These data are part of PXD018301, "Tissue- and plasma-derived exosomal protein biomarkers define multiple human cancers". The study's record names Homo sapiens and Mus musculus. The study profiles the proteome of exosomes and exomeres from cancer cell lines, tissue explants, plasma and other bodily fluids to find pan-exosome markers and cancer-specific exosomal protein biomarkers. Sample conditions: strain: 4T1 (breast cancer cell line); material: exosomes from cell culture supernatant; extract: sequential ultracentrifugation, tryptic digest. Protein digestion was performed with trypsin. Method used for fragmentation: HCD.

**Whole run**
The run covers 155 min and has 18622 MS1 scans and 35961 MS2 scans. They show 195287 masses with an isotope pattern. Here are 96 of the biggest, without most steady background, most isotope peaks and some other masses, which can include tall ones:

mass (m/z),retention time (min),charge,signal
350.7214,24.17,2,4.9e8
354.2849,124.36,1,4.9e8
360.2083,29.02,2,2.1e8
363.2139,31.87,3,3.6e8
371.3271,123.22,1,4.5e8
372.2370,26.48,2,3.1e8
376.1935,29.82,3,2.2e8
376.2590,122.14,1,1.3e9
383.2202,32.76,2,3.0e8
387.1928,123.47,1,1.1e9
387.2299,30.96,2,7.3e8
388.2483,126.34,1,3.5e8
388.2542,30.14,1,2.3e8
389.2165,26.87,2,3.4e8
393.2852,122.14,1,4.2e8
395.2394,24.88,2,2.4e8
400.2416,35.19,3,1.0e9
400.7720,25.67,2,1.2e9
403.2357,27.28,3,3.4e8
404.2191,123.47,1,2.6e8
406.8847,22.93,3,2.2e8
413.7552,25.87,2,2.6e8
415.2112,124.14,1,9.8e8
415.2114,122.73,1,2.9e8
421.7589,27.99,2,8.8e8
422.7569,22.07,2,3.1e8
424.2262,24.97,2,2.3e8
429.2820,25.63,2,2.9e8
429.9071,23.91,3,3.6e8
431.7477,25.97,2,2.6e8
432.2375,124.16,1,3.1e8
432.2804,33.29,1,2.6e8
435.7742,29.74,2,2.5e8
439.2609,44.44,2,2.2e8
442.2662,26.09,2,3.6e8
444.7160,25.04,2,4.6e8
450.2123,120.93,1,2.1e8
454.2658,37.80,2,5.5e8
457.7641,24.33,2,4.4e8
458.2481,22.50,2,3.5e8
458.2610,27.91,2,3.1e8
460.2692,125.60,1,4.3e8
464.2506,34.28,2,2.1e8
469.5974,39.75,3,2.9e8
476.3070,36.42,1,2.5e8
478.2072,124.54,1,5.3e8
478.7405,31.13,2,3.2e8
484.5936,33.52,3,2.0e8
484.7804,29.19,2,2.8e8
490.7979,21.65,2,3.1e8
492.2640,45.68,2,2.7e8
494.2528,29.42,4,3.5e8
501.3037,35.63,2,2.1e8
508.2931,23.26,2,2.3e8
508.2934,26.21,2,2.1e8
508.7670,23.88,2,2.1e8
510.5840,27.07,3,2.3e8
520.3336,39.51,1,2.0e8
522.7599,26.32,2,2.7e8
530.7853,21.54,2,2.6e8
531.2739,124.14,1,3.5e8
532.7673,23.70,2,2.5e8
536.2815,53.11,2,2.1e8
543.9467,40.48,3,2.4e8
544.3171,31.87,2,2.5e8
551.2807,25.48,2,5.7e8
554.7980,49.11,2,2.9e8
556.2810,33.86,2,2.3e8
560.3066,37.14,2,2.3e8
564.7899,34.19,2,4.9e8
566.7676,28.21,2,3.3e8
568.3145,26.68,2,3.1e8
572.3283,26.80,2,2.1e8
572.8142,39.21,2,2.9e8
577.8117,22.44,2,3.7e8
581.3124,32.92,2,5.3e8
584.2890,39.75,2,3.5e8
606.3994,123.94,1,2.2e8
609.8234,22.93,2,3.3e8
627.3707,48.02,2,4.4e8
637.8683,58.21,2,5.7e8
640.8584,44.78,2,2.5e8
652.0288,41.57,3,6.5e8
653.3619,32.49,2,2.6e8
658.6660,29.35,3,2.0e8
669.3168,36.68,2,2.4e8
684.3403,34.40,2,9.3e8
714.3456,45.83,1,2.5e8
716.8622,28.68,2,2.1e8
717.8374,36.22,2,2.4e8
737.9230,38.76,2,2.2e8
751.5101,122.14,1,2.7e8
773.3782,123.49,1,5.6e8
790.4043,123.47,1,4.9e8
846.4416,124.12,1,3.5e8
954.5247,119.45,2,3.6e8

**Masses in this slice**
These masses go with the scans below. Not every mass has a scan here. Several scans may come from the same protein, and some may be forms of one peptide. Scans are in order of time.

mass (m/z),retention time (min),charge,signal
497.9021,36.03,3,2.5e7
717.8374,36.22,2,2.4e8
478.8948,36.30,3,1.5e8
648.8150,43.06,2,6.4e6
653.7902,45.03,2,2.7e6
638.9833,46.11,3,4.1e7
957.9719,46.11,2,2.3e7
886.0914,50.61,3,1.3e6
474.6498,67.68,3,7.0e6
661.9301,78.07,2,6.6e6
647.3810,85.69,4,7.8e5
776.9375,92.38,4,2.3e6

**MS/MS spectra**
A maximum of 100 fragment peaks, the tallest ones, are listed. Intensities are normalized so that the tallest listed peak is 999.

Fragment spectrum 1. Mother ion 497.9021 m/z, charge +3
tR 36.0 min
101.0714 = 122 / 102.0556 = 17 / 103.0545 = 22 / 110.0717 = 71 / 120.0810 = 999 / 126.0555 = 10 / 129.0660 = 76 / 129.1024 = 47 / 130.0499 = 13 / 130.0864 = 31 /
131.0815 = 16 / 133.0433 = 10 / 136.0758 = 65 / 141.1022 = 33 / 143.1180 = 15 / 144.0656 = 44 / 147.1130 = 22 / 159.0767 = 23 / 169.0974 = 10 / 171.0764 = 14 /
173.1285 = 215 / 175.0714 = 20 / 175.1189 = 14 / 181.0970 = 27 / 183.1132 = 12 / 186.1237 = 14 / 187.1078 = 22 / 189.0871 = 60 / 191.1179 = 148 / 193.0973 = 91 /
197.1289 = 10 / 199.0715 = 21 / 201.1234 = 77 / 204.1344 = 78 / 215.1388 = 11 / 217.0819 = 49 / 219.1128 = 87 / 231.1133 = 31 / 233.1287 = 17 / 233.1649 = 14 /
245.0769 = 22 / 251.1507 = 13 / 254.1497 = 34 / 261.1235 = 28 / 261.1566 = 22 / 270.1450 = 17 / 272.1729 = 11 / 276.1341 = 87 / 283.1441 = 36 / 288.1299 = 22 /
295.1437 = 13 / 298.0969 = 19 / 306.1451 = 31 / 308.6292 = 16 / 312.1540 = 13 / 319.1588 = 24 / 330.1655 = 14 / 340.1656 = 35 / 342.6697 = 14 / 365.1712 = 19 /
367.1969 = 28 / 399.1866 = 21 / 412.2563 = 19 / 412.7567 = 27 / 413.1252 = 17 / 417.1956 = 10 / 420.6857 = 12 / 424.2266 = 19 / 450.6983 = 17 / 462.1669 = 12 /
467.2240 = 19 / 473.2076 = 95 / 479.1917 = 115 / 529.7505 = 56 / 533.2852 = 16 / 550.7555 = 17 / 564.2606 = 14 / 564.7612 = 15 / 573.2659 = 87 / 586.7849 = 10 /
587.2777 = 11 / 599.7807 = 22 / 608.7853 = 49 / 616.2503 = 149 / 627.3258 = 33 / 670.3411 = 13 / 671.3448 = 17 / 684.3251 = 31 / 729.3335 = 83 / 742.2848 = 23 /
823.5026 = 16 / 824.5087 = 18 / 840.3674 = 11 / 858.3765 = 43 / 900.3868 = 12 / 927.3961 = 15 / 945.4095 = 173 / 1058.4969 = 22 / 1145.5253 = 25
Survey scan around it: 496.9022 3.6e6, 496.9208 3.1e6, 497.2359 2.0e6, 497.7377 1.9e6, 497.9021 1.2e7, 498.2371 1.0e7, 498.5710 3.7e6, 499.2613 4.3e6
Best candidate: GAFASLSELHC(+57.02)D(+57.02)K [0.45] or GAFASLSELHC(+57.02)DK(+57.02) [0.25]
The fragments leave the site open.
Protein: Hemoglobin fetal subunit beta (P02081, Bos taurus) (or a close relative), a common contaminant, if the peptide is right
Annotation under the best match: [(101.0714, "a2"), (102.0556, "imm E"), (110.0717, "imm H"), (120.0810, "imm F"), (129.0660, "b2"), (129.1024, "y1-H2O"), (130.0864, "y1-NH3"), (131.0815, "int. AS-CO"), (133.0433, "imm C(cam)"), (147.1130, "y1"), (159.0767, "int. AS"), (173.1285, "int. SL-CO"), (183.1132, "int. SL-H2O"), (189.0871, "int. SE-CO"), (191.1179, "int. AF-CO"), (199.0715, "int. SE-H2O"), (201.1234, "int. SL"), (217.0819, "int. SE"), (219.1128, "int. AF"), (251.1507, "int. LH"), (276.1341, "b3"), (298.0969, "int. HC(+57.02)"), (306.1451, "int. FAS"), (308.6292, "y4^2"), (312.1540, "int. LSE-H2O"), (319.1588, "y2"), (330.1655, "int. LSE"), (365.1712, "y5^2"), (417.1956, "int. SLSE"), (420.6857, "y6-H2O^2"), (462.1669, "y3-NH3"), (467.2240, "int. SELH"), (473.2076, "y7^2"), (479.1917, "y3"), (529.7505, "y8^2"), (564.2606, "y9-H2O^2"), (564.7612, "y9-H2O^2+i"), (573.2659, "y9^2"), (599.7807, "y10-H2O^2"), (608.7853, "y10^2"), (616.2503, "y4"), (729.3335, "y5"), (840.3674, "y6-H2O"), (858.3765, "y6"), (927.3961, "y7-H2O"), (945.4095, "y7"), (1058.4969, "y8"), (1145.5253, "y9")]

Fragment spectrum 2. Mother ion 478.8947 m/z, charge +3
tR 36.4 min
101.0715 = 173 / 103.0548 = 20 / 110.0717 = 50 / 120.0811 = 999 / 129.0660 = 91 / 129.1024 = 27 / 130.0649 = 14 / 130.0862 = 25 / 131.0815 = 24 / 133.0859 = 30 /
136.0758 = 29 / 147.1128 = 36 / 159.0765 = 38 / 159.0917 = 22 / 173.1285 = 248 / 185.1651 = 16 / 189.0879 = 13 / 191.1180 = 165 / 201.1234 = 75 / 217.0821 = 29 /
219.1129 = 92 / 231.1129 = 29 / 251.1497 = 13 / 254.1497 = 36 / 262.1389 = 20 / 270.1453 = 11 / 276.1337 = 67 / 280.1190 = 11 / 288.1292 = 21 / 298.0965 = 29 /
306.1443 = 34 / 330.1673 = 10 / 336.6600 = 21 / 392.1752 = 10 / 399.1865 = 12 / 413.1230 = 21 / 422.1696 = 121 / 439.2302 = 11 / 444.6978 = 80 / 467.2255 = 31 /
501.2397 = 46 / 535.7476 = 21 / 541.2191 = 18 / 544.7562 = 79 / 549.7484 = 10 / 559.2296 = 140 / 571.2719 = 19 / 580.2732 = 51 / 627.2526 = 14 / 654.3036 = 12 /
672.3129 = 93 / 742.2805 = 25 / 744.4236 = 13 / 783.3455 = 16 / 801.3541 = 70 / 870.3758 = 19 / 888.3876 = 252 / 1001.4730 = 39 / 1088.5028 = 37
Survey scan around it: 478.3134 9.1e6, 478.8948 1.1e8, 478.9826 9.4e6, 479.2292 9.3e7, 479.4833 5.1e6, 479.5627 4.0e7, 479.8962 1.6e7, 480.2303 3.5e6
Best candidate: GAFASLSELHC(+57.02)DK [0.99]
Protein: Hemoglobin fetal subunit beta (P02081, Bos taurus) (or a close relative), a common contaminant
Annotation: [(101.0715, "a2"), (110.0717, "imm H"), (120.0811, "imm F"), (129.0660, "b2"), (129.1024, "y1-H2O"), (130.0862, "y1-NH3"), (131.0815, "int. AS-CO"), (147.1128, "y1"), (159.0765, "int. AS"), (173.1285, "int. SL-CO"), (189.0879, "int. SE-CO"), (191.1180, "int. AF-CO"), (201.1234, "int. SL"), (217.0821, "int. SE"), (219.1129, "int. AF"), (251.1497, "int. LH"), (262.1389, "y2"), (276.1337, "b3"), (280.1190, "y4^2"), (298.0965, "int. HC(+57.02)"), (306.1443, "int. FAS"), (330.1673, "int. LSE"), (336.6600, "y5^2"), (392.1752, "y6-H2O^2"), (413.1230, "int. HC(+57.02)D"), (422.1696, "y3"), (444.6978, "y7^2"), (467.2255, "int. SELH"), (501.2397, "y8^2"), (535.7476, "y9-H2O^2"), (541.2191, "y4-H2O"), (544.7562, "y9^2"), (559.2296, "y4"), (571.2719, "y10-H2O^2"), (580.2732, "y10^2"), (654.3036, "y5-H2O"), (672.3129, "y5"), (783.3455, "y6-H2O"), (801.3541, "y6"), (870.3758, "y7-H2O"), (888.3876, "y7"), (1001.4730, "y8"), (1088.5028, "y9")]

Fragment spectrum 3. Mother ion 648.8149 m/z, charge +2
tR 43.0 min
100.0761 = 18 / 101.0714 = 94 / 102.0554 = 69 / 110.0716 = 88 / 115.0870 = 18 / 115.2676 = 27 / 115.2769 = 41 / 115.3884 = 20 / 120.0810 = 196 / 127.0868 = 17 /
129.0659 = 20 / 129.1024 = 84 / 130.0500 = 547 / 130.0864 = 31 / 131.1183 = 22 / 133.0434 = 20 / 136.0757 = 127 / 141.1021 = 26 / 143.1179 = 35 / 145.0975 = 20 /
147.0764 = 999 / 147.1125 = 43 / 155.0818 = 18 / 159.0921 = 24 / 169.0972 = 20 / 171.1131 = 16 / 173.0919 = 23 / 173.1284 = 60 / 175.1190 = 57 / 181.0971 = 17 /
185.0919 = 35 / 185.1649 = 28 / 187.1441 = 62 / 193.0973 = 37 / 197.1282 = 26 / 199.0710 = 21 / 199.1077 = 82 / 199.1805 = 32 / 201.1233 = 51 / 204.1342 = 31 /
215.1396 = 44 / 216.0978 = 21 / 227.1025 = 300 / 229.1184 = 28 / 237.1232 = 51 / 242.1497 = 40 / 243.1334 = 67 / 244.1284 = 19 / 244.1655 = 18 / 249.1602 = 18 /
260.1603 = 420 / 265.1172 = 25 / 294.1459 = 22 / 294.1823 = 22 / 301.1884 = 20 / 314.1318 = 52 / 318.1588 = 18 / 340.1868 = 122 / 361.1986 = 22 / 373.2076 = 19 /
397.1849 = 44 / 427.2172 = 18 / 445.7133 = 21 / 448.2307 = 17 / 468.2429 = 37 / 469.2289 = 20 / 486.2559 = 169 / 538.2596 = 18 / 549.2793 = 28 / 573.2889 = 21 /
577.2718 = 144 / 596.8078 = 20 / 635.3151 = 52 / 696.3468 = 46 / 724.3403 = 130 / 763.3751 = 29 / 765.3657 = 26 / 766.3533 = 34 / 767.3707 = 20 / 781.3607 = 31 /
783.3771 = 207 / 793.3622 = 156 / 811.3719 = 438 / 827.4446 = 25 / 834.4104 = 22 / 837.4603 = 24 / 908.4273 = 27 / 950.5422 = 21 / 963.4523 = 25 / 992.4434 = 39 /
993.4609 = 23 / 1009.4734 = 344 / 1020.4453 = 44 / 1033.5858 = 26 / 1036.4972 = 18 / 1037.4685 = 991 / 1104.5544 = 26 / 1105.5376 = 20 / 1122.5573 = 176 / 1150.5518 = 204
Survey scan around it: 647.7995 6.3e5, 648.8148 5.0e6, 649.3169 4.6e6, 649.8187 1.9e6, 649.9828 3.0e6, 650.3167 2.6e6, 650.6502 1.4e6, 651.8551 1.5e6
Best candidate: RFGSEFSPELQ [0.99]
Protein: Hemoglobin fetal subunit beta (P02081, Bos taurus) (or a close relative), a common contaminant
Annotation: [(101.0714, "imm Q"), (102.0554, "imm E"), (120.0810, "imm F"), (129.0659, "y1-H2O"), (130.0500, "y1-NH3"), (147.0764, "y1"), (185.0919, "int. SP"), (199.1077, "int. PE-CO"), (227.1025, "int. PE"), (242.1497, "y2-H2O"), (243.1334, "y2-NH3"), (260.1603, "y2"), (314.1318, "int. SPE"), (340.1868, "int. PEL"), (361.1986, "b3"), (397.1849, "b7-H2O^2"), (427.2172, "int. SPEL"), (445.7133, "b8-H2O^2"), (448.2307, "b4"), (468.2429, "y4-H2O"), (469.2289, "y4-NH3"), (486.2559, "y4"), (549.2793, "a5"), (573.2889, "y5"), (577.2718, "b5"), (696.3468, "a6"), (724.3403, "b6"), (783.3771, "a7"), (793.3622, "b7-H2O"), (811.3719, "b7"), (908.4273, "b8"), (993.4609, "y9"), (1009.4734, "a9"), (1020.4453, "b9-NH3"), (1037.4685, "b9"), (1122.5573, "a10"), (1150.5518, "b10")]

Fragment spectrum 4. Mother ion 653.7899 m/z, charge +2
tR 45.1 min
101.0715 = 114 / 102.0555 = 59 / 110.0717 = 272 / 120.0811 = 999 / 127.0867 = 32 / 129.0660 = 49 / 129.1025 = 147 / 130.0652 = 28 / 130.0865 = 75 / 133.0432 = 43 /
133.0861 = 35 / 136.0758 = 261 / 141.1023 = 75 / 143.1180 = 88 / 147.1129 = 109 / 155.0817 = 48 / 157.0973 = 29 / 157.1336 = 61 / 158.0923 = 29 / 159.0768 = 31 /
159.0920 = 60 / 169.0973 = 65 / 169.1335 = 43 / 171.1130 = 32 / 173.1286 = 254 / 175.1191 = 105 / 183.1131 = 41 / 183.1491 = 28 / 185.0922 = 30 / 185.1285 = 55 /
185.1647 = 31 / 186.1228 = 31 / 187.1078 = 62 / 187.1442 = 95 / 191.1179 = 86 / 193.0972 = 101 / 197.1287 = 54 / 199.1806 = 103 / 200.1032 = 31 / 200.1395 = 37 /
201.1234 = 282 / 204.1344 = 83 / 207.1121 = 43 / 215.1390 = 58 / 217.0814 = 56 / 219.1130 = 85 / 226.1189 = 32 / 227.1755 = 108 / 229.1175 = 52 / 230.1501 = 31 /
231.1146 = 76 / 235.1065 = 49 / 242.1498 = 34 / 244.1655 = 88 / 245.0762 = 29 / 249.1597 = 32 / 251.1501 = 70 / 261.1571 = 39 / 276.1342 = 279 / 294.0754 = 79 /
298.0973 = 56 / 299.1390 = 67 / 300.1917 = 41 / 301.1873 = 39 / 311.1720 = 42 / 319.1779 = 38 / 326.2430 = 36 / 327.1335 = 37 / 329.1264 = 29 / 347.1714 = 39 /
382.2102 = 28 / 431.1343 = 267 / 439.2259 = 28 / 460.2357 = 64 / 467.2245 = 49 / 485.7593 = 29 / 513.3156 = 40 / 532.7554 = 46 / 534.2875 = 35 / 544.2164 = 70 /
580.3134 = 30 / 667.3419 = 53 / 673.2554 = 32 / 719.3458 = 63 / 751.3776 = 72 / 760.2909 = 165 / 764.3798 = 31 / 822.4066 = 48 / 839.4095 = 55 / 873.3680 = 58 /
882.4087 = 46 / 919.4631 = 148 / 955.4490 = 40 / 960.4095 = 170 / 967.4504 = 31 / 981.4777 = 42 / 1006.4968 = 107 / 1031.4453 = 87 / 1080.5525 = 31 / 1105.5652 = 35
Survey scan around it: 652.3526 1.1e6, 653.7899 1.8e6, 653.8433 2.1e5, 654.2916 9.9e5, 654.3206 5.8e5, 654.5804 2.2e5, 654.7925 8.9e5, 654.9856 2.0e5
Compared with scan 2, this peptide measures about 128.10 Da lighter. Recurring here: scan 2's b2 and b3. Moved by the same mass: scan 2's y3 to 294.0754 (y2 here), y4 to 431.1343 (y3 here), y5 to 544.2164 (y4 here), y6 to 673.2554 (y5 here), y7 to 760.2909 (y6 here).
Best candidate: GAFASLSELHC(+57.02)D [0.99]
Protein: Hemoglobin fetal subunit beta (P02081, Bos taurus) (or a close relative), a common contaminant
Annotation: [(101.0715, "a2"), (102.0555, "imm E"), (110.0717, "imm H"), (120.0811, "imm F"), (129.0660, "b2"), (133.0432, "imm C(cam)"), (276.1342, "b3"), (294.0754, "y2"), (319.1779, "a4"), (347.1714, "b4"), (431.1343, "y3"), (467.2245, "int. SELH"), (544.2164, "y4"), (673.2554, "y5"), (760.2909, "y6"), (960.4095, "y8"), (1031.4453, "y9")]

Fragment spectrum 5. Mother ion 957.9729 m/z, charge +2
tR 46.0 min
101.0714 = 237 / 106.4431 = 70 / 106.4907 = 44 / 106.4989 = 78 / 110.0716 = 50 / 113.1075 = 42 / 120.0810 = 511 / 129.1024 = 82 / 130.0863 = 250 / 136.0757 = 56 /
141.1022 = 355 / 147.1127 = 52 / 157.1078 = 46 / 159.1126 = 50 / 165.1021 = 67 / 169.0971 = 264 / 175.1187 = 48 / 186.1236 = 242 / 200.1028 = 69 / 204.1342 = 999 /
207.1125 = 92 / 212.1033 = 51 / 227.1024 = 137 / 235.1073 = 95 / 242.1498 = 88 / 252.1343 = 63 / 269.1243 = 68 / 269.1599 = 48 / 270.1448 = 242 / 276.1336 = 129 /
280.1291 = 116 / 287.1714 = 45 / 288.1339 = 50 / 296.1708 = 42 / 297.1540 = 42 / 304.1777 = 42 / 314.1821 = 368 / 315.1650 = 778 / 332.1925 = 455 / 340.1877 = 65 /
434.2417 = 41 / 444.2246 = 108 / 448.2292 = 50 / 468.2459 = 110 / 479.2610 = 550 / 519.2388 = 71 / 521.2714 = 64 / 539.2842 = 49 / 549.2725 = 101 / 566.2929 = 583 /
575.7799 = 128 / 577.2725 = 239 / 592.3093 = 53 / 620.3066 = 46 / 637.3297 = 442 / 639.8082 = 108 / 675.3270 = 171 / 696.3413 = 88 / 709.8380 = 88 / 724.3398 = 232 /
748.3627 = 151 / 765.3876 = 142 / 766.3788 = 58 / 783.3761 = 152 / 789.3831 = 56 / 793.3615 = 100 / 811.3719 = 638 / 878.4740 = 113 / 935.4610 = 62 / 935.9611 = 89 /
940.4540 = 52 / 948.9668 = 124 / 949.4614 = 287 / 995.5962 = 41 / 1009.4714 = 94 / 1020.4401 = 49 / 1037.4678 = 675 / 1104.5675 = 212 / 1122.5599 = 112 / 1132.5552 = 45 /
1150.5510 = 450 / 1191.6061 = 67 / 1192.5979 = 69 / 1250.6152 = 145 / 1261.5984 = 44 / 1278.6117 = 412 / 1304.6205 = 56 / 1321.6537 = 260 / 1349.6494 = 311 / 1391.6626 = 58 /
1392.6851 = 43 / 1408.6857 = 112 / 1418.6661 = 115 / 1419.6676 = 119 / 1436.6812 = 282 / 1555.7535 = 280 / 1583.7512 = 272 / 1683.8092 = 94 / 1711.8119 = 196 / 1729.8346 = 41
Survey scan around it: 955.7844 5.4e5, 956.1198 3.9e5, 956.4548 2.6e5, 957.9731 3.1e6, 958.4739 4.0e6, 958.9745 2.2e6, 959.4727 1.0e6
Best candidate: no reliable match

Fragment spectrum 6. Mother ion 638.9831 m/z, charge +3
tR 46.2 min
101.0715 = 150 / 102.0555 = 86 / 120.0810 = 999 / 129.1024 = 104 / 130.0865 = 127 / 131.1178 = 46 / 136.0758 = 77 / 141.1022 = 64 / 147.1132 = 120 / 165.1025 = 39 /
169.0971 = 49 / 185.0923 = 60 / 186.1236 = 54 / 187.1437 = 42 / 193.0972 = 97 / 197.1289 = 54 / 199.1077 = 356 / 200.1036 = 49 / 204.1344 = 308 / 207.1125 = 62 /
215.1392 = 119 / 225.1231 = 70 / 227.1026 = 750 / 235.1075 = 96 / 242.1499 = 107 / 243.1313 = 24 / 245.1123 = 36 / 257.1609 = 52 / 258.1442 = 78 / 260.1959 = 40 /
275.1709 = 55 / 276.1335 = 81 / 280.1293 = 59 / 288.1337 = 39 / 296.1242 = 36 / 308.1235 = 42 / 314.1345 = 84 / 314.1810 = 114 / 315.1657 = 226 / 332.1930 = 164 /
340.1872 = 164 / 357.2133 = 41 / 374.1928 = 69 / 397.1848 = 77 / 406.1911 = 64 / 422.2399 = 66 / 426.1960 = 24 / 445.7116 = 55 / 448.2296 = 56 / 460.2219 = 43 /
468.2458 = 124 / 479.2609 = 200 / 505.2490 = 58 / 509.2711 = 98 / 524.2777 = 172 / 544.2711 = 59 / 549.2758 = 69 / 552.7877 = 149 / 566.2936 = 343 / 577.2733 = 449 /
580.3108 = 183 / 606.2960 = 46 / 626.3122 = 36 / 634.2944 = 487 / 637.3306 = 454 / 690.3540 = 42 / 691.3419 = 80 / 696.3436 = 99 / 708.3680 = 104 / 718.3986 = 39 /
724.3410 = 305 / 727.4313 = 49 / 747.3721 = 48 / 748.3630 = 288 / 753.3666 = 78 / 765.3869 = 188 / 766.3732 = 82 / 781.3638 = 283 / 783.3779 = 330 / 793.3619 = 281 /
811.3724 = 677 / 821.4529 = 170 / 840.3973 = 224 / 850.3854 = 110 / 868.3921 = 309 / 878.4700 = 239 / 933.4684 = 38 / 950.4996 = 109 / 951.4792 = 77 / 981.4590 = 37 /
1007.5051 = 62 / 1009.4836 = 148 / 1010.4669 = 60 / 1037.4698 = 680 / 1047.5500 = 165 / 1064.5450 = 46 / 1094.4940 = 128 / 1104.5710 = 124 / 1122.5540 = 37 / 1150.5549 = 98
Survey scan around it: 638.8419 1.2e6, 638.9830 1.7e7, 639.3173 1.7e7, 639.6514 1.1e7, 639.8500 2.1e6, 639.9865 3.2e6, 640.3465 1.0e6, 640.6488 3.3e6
Best candidate: RFGSEFSPELQASFQK(+57.02) [0.40]
Protein: Hemoglobin fetal subunit beta (P02081, Bos taurus) (or a close relative), a common contaminant, if the peptide is right
Annotation: [(101.0715, "imm Q"), (102.0555, "imm E"), (120.0810, "imm F"), (185.0923, "int. SP"), (186.1236, "y1-H2O"), (199.1077, "int. PE-CO"), (200.1036, "int. QA"), (204.1344, "y1"), (207.1125, "int. FS-CO"), (227.1026, "int. PE"), (235.1075, "int. FS"), (242.1499, "int. LQ"), (276.1335, "int. FQ"), (296.1242, "int. SPE-H2O"), (314.1345, "int. SPE"), (314.1810, "y2-H2O"), (315.1657, "y2-NH3"), (332.1930, "y2"), (340.1872, "int. PEL"), (374.1928, "y6-H2O^2"), (397.1848, "b7-H2O^2"), (406.1911, "b7^2"), (445.7116, "b8-H2O^2"), (448.2296, "b4"), (468.2458, "int. PELQ"), (479.2609, "y3"), (544.2711, "y9-NH3^2"), (549.2758, "a5"), (552.7877, "y9^2"), (566.2936, "y4"), (577.2733, "b5"), (626.3122, "int. PELQAS"), (637.3306, "y5"), (696.3436, "a6"), (724.3410, "b6"), (747.3721, "y6-H2O"), (748.3630, "y6-NH3"), (765.3869, "y6"), (783.3779, "b14-H2O^2"), (793.3619, "b7-H2O"), (811.3724, "b7"), (878.4700, "y7"), (1037.4698, "b9"), (1104.5710, "y9"), (1122.5540, "a10"), (1150.5549, "b10")]

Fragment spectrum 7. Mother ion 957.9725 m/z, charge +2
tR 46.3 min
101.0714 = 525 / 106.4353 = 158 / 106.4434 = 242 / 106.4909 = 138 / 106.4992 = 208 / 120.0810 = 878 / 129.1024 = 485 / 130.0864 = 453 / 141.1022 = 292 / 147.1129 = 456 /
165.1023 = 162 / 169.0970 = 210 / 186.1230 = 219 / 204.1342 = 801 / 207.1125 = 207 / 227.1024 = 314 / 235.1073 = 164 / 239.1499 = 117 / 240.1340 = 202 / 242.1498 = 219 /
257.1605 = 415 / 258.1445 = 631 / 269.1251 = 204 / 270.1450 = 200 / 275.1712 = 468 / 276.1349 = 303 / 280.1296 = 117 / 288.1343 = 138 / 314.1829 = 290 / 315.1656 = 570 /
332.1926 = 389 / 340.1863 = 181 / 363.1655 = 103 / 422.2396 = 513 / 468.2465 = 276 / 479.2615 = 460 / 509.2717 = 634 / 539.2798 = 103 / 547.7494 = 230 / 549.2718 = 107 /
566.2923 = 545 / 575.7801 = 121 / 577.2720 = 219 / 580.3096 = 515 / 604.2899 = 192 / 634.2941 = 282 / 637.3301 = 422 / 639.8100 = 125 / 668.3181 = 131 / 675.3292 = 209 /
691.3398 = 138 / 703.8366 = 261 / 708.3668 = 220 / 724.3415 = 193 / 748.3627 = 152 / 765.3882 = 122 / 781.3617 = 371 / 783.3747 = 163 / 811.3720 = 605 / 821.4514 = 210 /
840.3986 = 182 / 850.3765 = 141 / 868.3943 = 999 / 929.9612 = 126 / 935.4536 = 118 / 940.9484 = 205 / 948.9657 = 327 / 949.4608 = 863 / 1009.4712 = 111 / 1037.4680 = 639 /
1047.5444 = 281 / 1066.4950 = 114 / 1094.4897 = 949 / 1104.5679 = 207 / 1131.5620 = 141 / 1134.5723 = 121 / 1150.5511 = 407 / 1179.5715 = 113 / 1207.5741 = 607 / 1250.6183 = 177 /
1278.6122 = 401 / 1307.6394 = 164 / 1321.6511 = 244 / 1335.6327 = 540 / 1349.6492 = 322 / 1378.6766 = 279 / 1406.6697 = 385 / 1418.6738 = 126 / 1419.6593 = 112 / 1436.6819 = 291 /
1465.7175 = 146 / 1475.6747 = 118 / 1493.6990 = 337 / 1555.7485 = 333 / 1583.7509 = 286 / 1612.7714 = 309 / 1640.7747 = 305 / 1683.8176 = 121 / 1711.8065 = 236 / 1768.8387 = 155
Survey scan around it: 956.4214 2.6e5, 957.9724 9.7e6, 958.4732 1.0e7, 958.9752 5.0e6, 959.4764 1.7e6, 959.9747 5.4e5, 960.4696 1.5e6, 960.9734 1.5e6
Best candidate: RFGSE(+57.02)FSPELQASFQK [0.35] or (+57.02)-RFGSEFSPELQASFQK [0.10]
The fragments leave the site open.
Protein: Hemoglobin fetal subunit beta (P02081, Bos taurus) (or a close relative), a common contaminant, if the peptide is right
Annotation under the best match: [(101.0714, "imm Q"), (120.0810, "imm F"), (129.1024, "y1-H2O"), (130.0864, "y1-NH3"), (147.1129, "y1"), (207.1125, "int. FS-CO"), (227.1024, "int. PE"), (235.1073, "int. FS"), (242.1498, "int. LQ"), (257.1605, "y2-H2O"), (258.1445, "y2-NH3"), (275.1712, "y2"), (276.1349, "int. FQ"), (340.1863, "int. PEL"), (363.1655, "int. SFQ"), (422.2396, "y3"), (468.2465, "int. PELQ"), (509.2717, "y4"), (539.2798, "int. PELQA"), (547.7494, "b9^2"), (580.3096, "y5"), (604.2899, "b10^2"), (634.2941, "b5"), (668.3181, "b11^2"), (691.3398, "y6-NH3"), (703.8366, "b12^2"), (708.3668, "y6"), (781.3617, "b6"), (821.4514, "y7"), (840.3986, "a7"), (850.3765, "b7-H2O"), (868.3943, "b7"), (948.9657, "p-H2O^2"), (949.4608, "p-NH3^2"), (1047.5444, "y9"), (1066.4950, "a9"), (1094.4897, "b9"), (1134.5723, "y10"), (1179.5715, "a10"), (1207.5741, "b10"), (1307.6394, "a11"), (1335.6327, "b11"), (1378.6766, "a12"), (1406.6697, "b12"), (1493.6990, "b13"), (1612.7714, "a14"), (1640.7747, "b14"), (1768.8387, "b15")]

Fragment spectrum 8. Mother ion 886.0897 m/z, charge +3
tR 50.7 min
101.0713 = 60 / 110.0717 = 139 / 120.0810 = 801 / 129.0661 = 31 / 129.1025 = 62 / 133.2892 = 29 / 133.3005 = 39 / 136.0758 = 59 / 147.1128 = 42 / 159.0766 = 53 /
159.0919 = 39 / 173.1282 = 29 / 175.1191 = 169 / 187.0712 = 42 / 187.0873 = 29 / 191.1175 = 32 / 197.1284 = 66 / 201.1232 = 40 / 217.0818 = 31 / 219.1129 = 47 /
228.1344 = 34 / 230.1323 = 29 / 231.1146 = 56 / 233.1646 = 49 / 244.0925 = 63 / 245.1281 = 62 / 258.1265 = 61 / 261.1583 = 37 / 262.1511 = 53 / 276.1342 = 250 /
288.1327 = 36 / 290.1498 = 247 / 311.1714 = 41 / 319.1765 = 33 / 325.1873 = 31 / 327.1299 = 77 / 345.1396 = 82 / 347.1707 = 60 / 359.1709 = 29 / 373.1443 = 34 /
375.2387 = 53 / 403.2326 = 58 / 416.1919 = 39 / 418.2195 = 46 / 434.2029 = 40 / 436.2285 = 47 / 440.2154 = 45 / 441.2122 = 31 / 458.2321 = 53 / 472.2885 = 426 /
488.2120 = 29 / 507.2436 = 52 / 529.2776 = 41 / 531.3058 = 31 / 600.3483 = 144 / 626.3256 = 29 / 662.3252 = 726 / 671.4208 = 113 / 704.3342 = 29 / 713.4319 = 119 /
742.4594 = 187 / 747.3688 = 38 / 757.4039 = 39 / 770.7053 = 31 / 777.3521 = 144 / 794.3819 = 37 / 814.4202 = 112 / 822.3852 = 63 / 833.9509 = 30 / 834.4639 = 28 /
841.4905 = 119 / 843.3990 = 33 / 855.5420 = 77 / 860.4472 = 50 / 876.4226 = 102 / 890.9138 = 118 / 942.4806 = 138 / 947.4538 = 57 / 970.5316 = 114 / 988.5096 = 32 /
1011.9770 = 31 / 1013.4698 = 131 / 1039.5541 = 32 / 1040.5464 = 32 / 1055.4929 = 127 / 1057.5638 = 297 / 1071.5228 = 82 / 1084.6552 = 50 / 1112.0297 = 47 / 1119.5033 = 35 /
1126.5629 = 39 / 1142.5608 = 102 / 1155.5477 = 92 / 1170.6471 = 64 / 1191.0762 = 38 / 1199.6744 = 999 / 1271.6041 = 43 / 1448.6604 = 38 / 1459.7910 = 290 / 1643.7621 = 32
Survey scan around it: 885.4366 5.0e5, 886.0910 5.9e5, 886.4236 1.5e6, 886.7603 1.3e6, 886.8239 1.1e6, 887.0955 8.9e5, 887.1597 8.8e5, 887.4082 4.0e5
Relative to scan 2, the neutral mass is about 1221.58 Da heavier. Shared peaks include that scan's b2 and b3. Shifted by that mass, divided by the ion's charge: that scan's y5^2 to 947.4538 (y14^2 here), y7^2 to 1055.4929 (y16^2 here), y8^2 to 1112.0297 (y17^2 here), y9^2 to 1155.5477 (y18^2 here), y10^2 to 1191.0762 (y19^2 here).
Best candidate: GAFASLSELHC(+57.02)DK(+114.03)LHVDPENFR [0.85]
Protein: Hemoglobin fetal subunit beta (P02081, Bos taurus) (or a close relative), a common contaminant
Annotation: [(101.0713, "a2"), (110.0717, "imm H"), (120.0810, "imm F"), (129.0661, "b2"), (175.1191, "y1"), (258.1265, "b3-H2O"), (276.1342, "b3"), (290.1498, "int. AFA"), (319.1765, "a4"), (347.1707, "b4"), (416.1919, "b5-H2O"), (418.2195, "y3-H2O"), (434.2029, "b5"), (436.2285, "y3"), (488.2120, "int. PENF"), (507.2436, "y8^2"), (529.2776, "b6-H2O"), (662.3252, "y5"), (777.3521, "y6"), (794.3819, "y19^3"), (822.3852, "b14^2"), (843.3990, "y20^3"), (876.4226, "y7"), (890.9138, "b15^2"), (947.4538, "y14^2"), (1011.9770, "y15^2"), (1013.4698, "y8"), (1055.4929, "y16^2"), (1112.0297, "y17^2"), (1126.5629, "y9"), (1155.5477, "y18^2"), (1191.0762, "y19^2"), (1643.7621, "b14")]

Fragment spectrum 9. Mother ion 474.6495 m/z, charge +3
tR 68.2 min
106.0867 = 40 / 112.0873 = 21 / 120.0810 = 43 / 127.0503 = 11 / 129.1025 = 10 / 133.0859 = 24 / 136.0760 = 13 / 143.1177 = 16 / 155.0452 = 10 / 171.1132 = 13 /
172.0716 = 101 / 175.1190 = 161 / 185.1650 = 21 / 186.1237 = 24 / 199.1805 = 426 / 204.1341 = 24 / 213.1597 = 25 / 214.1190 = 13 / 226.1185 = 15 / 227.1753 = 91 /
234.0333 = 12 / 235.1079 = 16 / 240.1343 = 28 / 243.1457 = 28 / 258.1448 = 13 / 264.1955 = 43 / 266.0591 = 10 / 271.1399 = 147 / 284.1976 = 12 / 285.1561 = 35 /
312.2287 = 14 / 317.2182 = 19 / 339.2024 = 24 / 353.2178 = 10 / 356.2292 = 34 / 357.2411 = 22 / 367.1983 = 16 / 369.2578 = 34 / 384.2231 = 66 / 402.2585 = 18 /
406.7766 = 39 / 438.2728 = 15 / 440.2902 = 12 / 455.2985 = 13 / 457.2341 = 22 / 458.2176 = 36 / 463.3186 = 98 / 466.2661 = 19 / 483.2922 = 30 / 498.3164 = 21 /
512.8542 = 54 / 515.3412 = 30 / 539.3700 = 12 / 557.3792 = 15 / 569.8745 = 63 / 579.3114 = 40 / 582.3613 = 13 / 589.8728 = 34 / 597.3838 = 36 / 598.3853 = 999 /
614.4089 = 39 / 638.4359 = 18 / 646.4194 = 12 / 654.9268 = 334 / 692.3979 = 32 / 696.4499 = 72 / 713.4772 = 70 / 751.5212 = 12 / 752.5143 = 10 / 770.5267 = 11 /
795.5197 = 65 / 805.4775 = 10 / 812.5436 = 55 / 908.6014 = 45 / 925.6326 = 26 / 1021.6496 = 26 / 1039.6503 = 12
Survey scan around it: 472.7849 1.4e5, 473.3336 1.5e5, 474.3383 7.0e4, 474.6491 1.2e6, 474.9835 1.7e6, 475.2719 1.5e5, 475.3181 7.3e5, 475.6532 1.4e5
Best candidate: LLGNVLVVVLARR [0.99]
Protein: Hemoglobin fetal subunit beta (P02081, Bos taurus) (or a close relative), a common contaminant
Annotation: [(112.0873, "imm R-NH3"), (143.1177, "int. LG-CO"), (171.1132, "int. LG"), (172.0716, "int. GN"), (175.1190, "y1"), (185.1650, "int. VL-CO"), (186.1237, "int. NV-CO"), (199.1805, "a2"), (213.1597, "int. VL"), (214.1190, "int. NV"), (227.1753, "b2"), (271.1399, "int. GNV"), (284.1976, "b3"), (285.1561, "int. LGN"), (312.2287, "int. VLV"), (357.2411, "y6^2"), (384.2231, "int. LGNV"), (402.2585, "y3"), (406.7766, "y7^2"), (463.3186, "y8^2"), (498.3164, "y4-NH3"), (512.8542, "y9^2"), (515.3412, "y4"), (569.8745, "y10^2"), (589.8728, "y11-NH3^2"), (597.3838, "y5-NH3"), (598.3853, "y11^2"), (614.4089, "y5"), (646.4194, "y12-NH3^2"), (654.9268, "y12^2"), (696.4499, "y6-NH3"), (713.4772, "y6"), (795.5197, "y7-NH3"), (812.5436, "y7"), (908.6014, "y8-NH3"), (925.6326, "y8")]

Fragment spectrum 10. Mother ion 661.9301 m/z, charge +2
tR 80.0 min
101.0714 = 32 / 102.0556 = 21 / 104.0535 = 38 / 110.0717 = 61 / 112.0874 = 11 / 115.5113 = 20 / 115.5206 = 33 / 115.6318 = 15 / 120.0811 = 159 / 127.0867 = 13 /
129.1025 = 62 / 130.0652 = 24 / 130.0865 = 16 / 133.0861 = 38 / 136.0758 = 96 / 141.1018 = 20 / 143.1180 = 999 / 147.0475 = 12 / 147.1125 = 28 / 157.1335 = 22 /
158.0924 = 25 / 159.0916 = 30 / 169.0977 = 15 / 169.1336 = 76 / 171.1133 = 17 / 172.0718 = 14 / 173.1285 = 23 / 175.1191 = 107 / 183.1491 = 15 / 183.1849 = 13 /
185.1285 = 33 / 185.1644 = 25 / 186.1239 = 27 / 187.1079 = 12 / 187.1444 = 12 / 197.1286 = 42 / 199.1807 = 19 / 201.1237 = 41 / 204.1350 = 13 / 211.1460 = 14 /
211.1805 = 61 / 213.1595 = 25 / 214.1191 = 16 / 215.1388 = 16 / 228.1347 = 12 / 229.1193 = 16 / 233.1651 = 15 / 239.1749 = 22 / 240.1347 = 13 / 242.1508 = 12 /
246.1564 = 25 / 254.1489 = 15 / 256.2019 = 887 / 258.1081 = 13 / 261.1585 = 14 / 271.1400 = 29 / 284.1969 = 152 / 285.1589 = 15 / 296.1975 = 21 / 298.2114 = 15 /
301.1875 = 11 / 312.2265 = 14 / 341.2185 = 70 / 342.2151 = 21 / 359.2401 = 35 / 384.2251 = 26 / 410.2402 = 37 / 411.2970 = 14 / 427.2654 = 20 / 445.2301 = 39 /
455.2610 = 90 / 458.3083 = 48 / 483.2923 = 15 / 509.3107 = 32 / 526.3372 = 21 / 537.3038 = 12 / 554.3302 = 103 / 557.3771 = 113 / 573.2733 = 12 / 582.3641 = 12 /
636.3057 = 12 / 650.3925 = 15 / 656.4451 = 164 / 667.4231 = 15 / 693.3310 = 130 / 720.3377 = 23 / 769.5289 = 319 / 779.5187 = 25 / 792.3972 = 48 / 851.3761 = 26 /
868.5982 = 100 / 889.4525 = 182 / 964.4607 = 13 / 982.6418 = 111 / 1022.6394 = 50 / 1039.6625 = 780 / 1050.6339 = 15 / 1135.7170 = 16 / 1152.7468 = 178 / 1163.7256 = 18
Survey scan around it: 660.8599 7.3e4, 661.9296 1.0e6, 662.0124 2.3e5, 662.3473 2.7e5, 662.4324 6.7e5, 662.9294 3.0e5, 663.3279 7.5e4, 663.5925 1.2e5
Best candidate: (+57.02)-LLGNVLVVVLAR [0.80]
Protein: Hemoglobin fetal subunit beta (P02081, Bos taurus) (or a close relative), a common contaminant, if the peptide is right
Annotation: [(112.0874, "imm R-NH3"), (143.1180, "a1"), (157.1335, "int. LA-CO"), (158.0924, "y1-NH3"), (171.1133, "b1"), (172.0718, "int. GN"), (175.1191, "y1"), (185.1285, "int. LA"), (185.1644, "int. VL-CO"), (186.1239, "int. NV-CO"), (213.1595, "int. VL"), (214.1191, "int. NV"), (246.1564, "y2"), (256.2019, "a2"), (271.1400, "int. GNV"), (284.1969, "b2"), (298.2114, "int. VVV"), (312.2265, "int. VLV"), (341.2185, "b3"), (342.2151, "y3-NH3"), (359.2401, "y3"), (384.2251, "int. LGNV"), (411.2970, "int. VLVV"), (427.2654, "a4"), (455.2610, "b4"), (458.3083, "y4"), (526.3372, "a5"), (537.3038, "b5-NH3"), (554.3302, "b5"), (557.3771, "y5"), (650.3925, "b6-NH3"), (656.4451, "y6"), (769.5289, "y7"), (868.5982, "y8"), (982.6418, "y9"), (1022.6394, "y10-NH3"), (1039.6625, "y10"), (1135.7170, "y11-NH3"), (1152.7468, "y11")]

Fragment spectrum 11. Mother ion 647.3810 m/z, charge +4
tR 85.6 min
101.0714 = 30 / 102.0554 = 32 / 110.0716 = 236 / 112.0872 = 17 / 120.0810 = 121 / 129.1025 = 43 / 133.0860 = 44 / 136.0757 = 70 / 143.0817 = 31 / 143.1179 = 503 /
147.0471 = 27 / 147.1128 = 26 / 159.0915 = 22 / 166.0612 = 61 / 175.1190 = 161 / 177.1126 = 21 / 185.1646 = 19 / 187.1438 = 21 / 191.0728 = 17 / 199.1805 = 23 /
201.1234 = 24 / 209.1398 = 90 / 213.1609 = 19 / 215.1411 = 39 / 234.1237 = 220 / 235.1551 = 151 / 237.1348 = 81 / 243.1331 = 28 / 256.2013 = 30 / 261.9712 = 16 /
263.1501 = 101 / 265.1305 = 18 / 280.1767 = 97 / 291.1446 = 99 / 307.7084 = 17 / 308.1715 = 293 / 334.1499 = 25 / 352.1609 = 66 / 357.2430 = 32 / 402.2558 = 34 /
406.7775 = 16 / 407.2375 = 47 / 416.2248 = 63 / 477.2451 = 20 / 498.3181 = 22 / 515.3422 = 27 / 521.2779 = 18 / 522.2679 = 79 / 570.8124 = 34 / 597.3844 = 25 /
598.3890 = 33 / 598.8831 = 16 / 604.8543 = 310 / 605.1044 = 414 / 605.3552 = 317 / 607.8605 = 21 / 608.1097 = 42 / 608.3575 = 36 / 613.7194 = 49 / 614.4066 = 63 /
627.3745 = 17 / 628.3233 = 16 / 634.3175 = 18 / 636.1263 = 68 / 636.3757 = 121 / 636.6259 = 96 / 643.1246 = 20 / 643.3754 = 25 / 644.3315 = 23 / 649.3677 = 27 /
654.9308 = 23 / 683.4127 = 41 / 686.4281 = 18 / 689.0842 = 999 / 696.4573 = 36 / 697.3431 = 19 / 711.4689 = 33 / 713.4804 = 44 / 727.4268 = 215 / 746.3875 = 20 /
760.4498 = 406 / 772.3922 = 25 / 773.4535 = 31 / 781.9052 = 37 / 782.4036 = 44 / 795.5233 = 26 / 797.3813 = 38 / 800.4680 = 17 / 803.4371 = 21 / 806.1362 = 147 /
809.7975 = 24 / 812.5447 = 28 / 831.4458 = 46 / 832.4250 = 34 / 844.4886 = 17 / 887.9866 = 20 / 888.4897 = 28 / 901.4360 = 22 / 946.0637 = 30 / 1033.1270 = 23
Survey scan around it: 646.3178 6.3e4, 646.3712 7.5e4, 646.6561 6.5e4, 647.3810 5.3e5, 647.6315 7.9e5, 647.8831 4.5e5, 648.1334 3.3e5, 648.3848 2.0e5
Relative to scan 9, the neutral mass is about 1164.57 Da heavier. Recurring here: scan 9's y4, y5, y6, y6^2, y7, y7^2, y11^2 and y12^2.
Best candidate: LH(+57.02)VDPENFRLLGNVLVVVLARR [0.65] or (+57.02)-LHVDPENFRLLGNVLVVVLARR [0.20]
The fragments leave the site open.
Protein: Hemoglobin fetal subunit beta (P02081, Bos taurus) (or a close relative), a common contaminant
Annotation under the best match: [(102.0554, "imm E"), (110.0716, "imm H"), (112.0872, "imm R-NH3"), (120.0810, "imm F"), (175.1190, "y1"), (185.1646, "int. VL-CO"), (213.1609, "int. VL"), (280.1767, "a2"), (307.7084, "y5^2"), (308.1715, "b2"), (357.2430, "y6^2"), (402.2558, "y3"), (406.7775, "y7^2"), (407.2375, "b3"), (498.3181, "y4-NH3"), (515.3422, "y4"), (522.2679, "b4"), (597.3844, "y5-NH3"), (598.3890, "y11^2"), (613.7194, "y16^3"), (614.4066, "y5"), (643.1246, "p-NH3^4"), (643.3754, "p-NH3^4+i"), (654.9308, "y12^2"), (689.0842, "y18^3"), (696.4573, "y6-NH3"), (711.4689, "y13^2"), (713.4804, "y6"), (727.4268, "y19^3"), (760.4498, "y20^3"), (781.9052, "b13^2"), (782.4036, "b13^2+i"), (795.5233, "y7-NH3"), (812.5447, "y7"), (831.4458, "b14^2"), (887.9866, "b15^2"), (888.4897, "b15^2+i"), (1033.1270, "y18^2")]

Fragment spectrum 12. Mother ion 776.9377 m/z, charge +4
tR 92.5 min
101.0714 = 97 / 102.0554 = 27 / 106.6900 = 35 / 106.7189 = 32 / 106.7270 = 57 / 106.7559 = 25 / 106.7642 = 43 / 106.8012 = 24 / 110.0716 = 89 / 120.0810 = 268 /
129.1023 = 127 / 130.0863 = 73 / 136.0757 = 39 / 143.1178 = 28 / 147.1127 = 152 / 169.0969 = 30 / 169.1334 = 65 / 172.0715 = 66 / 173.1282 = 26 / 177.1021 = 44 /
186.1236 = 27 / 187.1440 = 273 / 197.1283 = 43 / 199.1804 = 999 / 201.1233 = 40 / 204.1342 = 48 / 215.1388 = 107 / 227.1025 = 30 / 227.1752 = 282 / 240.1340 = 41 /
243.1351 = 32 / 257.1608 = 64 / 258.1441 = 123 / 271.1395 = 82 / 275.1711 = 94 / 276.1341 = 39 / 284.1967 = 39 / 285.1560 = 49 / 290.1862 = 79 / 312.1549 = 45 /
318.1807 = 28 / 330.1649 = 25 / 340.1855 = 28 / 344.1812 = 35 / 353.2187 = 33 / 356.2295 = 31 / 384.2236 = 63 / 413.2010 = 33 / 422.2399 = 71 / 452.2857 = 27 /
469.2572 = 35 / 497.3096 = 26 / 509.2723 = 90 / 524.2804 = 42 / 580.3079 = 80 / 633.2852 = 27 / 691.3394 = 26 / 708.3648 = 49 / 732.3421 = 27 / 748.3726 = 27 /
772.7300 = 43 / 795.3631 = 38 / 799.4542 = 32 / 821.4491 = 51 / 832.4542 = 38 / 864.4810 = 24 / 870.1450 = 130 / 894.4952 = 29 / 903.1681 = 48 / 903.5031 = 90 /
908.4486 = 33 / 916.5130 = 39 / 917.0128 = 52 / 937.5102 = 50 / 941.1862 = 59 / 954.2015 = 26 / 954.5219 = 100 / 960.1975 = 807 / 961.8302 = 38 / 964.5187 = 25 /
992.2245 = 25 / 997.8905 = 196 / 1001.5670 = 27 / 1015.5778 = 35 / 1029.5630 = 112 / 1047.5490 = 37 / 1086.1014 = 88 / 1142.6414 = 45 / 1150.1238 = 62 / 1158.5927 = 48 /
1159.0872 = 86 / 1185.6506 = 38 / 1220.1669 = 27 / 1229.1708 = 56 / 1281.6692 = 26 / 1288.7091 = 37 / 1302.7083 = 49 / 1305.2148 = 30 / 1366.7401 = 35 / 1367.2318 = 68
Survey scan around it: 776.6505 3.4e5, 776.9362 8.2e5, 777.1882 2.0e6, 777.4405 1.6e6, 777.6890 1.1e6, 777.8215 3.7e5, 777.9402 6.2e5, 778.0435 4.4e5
Best candidate: LLGNVLVVVLARRFGSEFSPELQASFQK [0.99]
Protein: Hemoglobin fetal subunit beta (P02081, Bos taurus) (or a close relative), a common contaminant
Annotation: [(101.0714, "imm Q"), (102.0554, "imm E"), (120.0810, "imm F"), (129.1023, "y1-H2O"), (130.0863, "y1-NH3"), (147.1127, "y1"), (172.0715, "int. GN"), (199.1804, "a2"), (215.1388, "int. EL-CO"), (227.1025, "int. PE"), (227.1752, "b2"), (243.1351, "int. EL"), (257.1608, "y2-H2O"), (258.1441, "y2-NH3"), (271.1395, "int. GNV"), (275.1711, "y2"), (276.1341, "int. FQ"), (284.1967, "b3"), (285.1560, "int. LGN"), (340.1855, "int. PEL"), (384.2236, "int. LGNV"), (422.2399, "y3"), (497.3096, "b5"), (509.2723, "y4"), (524.2804, "y9^2"), (580.3079, "y5"), (691.3394, "y6-NH3"), (708.3648, "y6"), (821.4491, "y7"), (832.4542, "y22^3"), (870.1450, "y23^3"), (903.1681, "y24^3"), (903.5031, "y24^3+i"), (941.1862, "y25^3"), (960.1975, "y26^3"), (997.8905, "y27^3"), (1047.5490, "y9"), (1142.6414, "b21^2")]

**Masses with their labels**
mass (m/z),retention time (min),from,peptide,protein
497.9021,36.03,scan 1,GAFASLSELHC(+57.02)D(+57.02)K (only a guess),"Hemoglobin fetal subunit beta (P02081) of Bos taurus (or a close relative), a contaminant, if the peptide is right"
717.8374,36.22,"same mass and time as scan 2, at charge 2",GAFASLSELHC(+57.02)DK,"Hemoglobin fetal subunit beta (P02081) of Bos taurus (or a close relative), a contaminant"
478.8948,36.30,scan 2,GAFASLSELHC(+57.02)DK,"Hemoglobin fetal subunit beta (P02081) of Bos taurus (or a close relative), a contaminant"
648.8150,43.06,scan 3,RFGSEFSPELQ,"Hemoglobin fetal subunit beta (P02081) of Bos taurus (or a close relative), a contaminant"
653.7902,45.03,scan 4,GAFASLSELHC(+57.02)D,"Hemoglobin fetal subunit beta (P02081) of Bos taurus (or a close relative), a contaminant"
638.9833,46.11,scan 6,RFGSEFSPELQASFQK(+57.02) (only a guess),"Hemoglobin fetal subunit beta (P02081) of Bos taurus (or a close relative), a contaminant, if the peptide is right"
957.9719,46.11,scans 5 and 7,RFGSE(+57.02)FSPELQASFQK (only a guess),"Hemoglobin fetal subunit beta (P02081) of Bos taurus (or a close relative), a contaminant, if the peptide is right"
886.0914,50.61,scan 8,GAFASLSELHC(+57.02)DK(+114.03)LHVDPENFR,"Hemoglobin fetal subunit beta (P02081) of Bos taurus (or a close relative), a contaminant"
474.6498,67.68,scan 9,LLGNVLVVVLARR,"Hemoglobin fetal subunit beta (P02081) of Bos taurus (or a close relative), a contaminant"
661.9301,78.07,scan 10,(+57.02)-LLGNVLVVVLAR (uncertain),"Hemoglobin fetal subunit beta (P02081) of Bos taurus (or a close relative), a contaminant, if the peptide is right"
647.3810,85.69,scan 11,LH(+57.02)VDPENFRLLGNVLVVVLARR (site uncertain),"Hemoglobin fetal subunit beta (P02081) of Bos taurus (or a close relative), a contaminant"
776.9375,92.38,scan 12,LLGNVLVVVLARRFGSEFSPELQASFQK,"Hemoglobin fetal subunit beta (P02081) of Bos taurus (or a close relative), a contaminant"

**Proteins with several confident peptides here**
- Scans 2, 3, 4, 8, 9, 11 and 12: 7 peptides of Hemoglobin fetal subunit beta (P02081, Bos taurus), a common contaminant. These scans cover residues 82-131 of its 145 residues. Scans 1, 6, 7 and 10 may belong here too.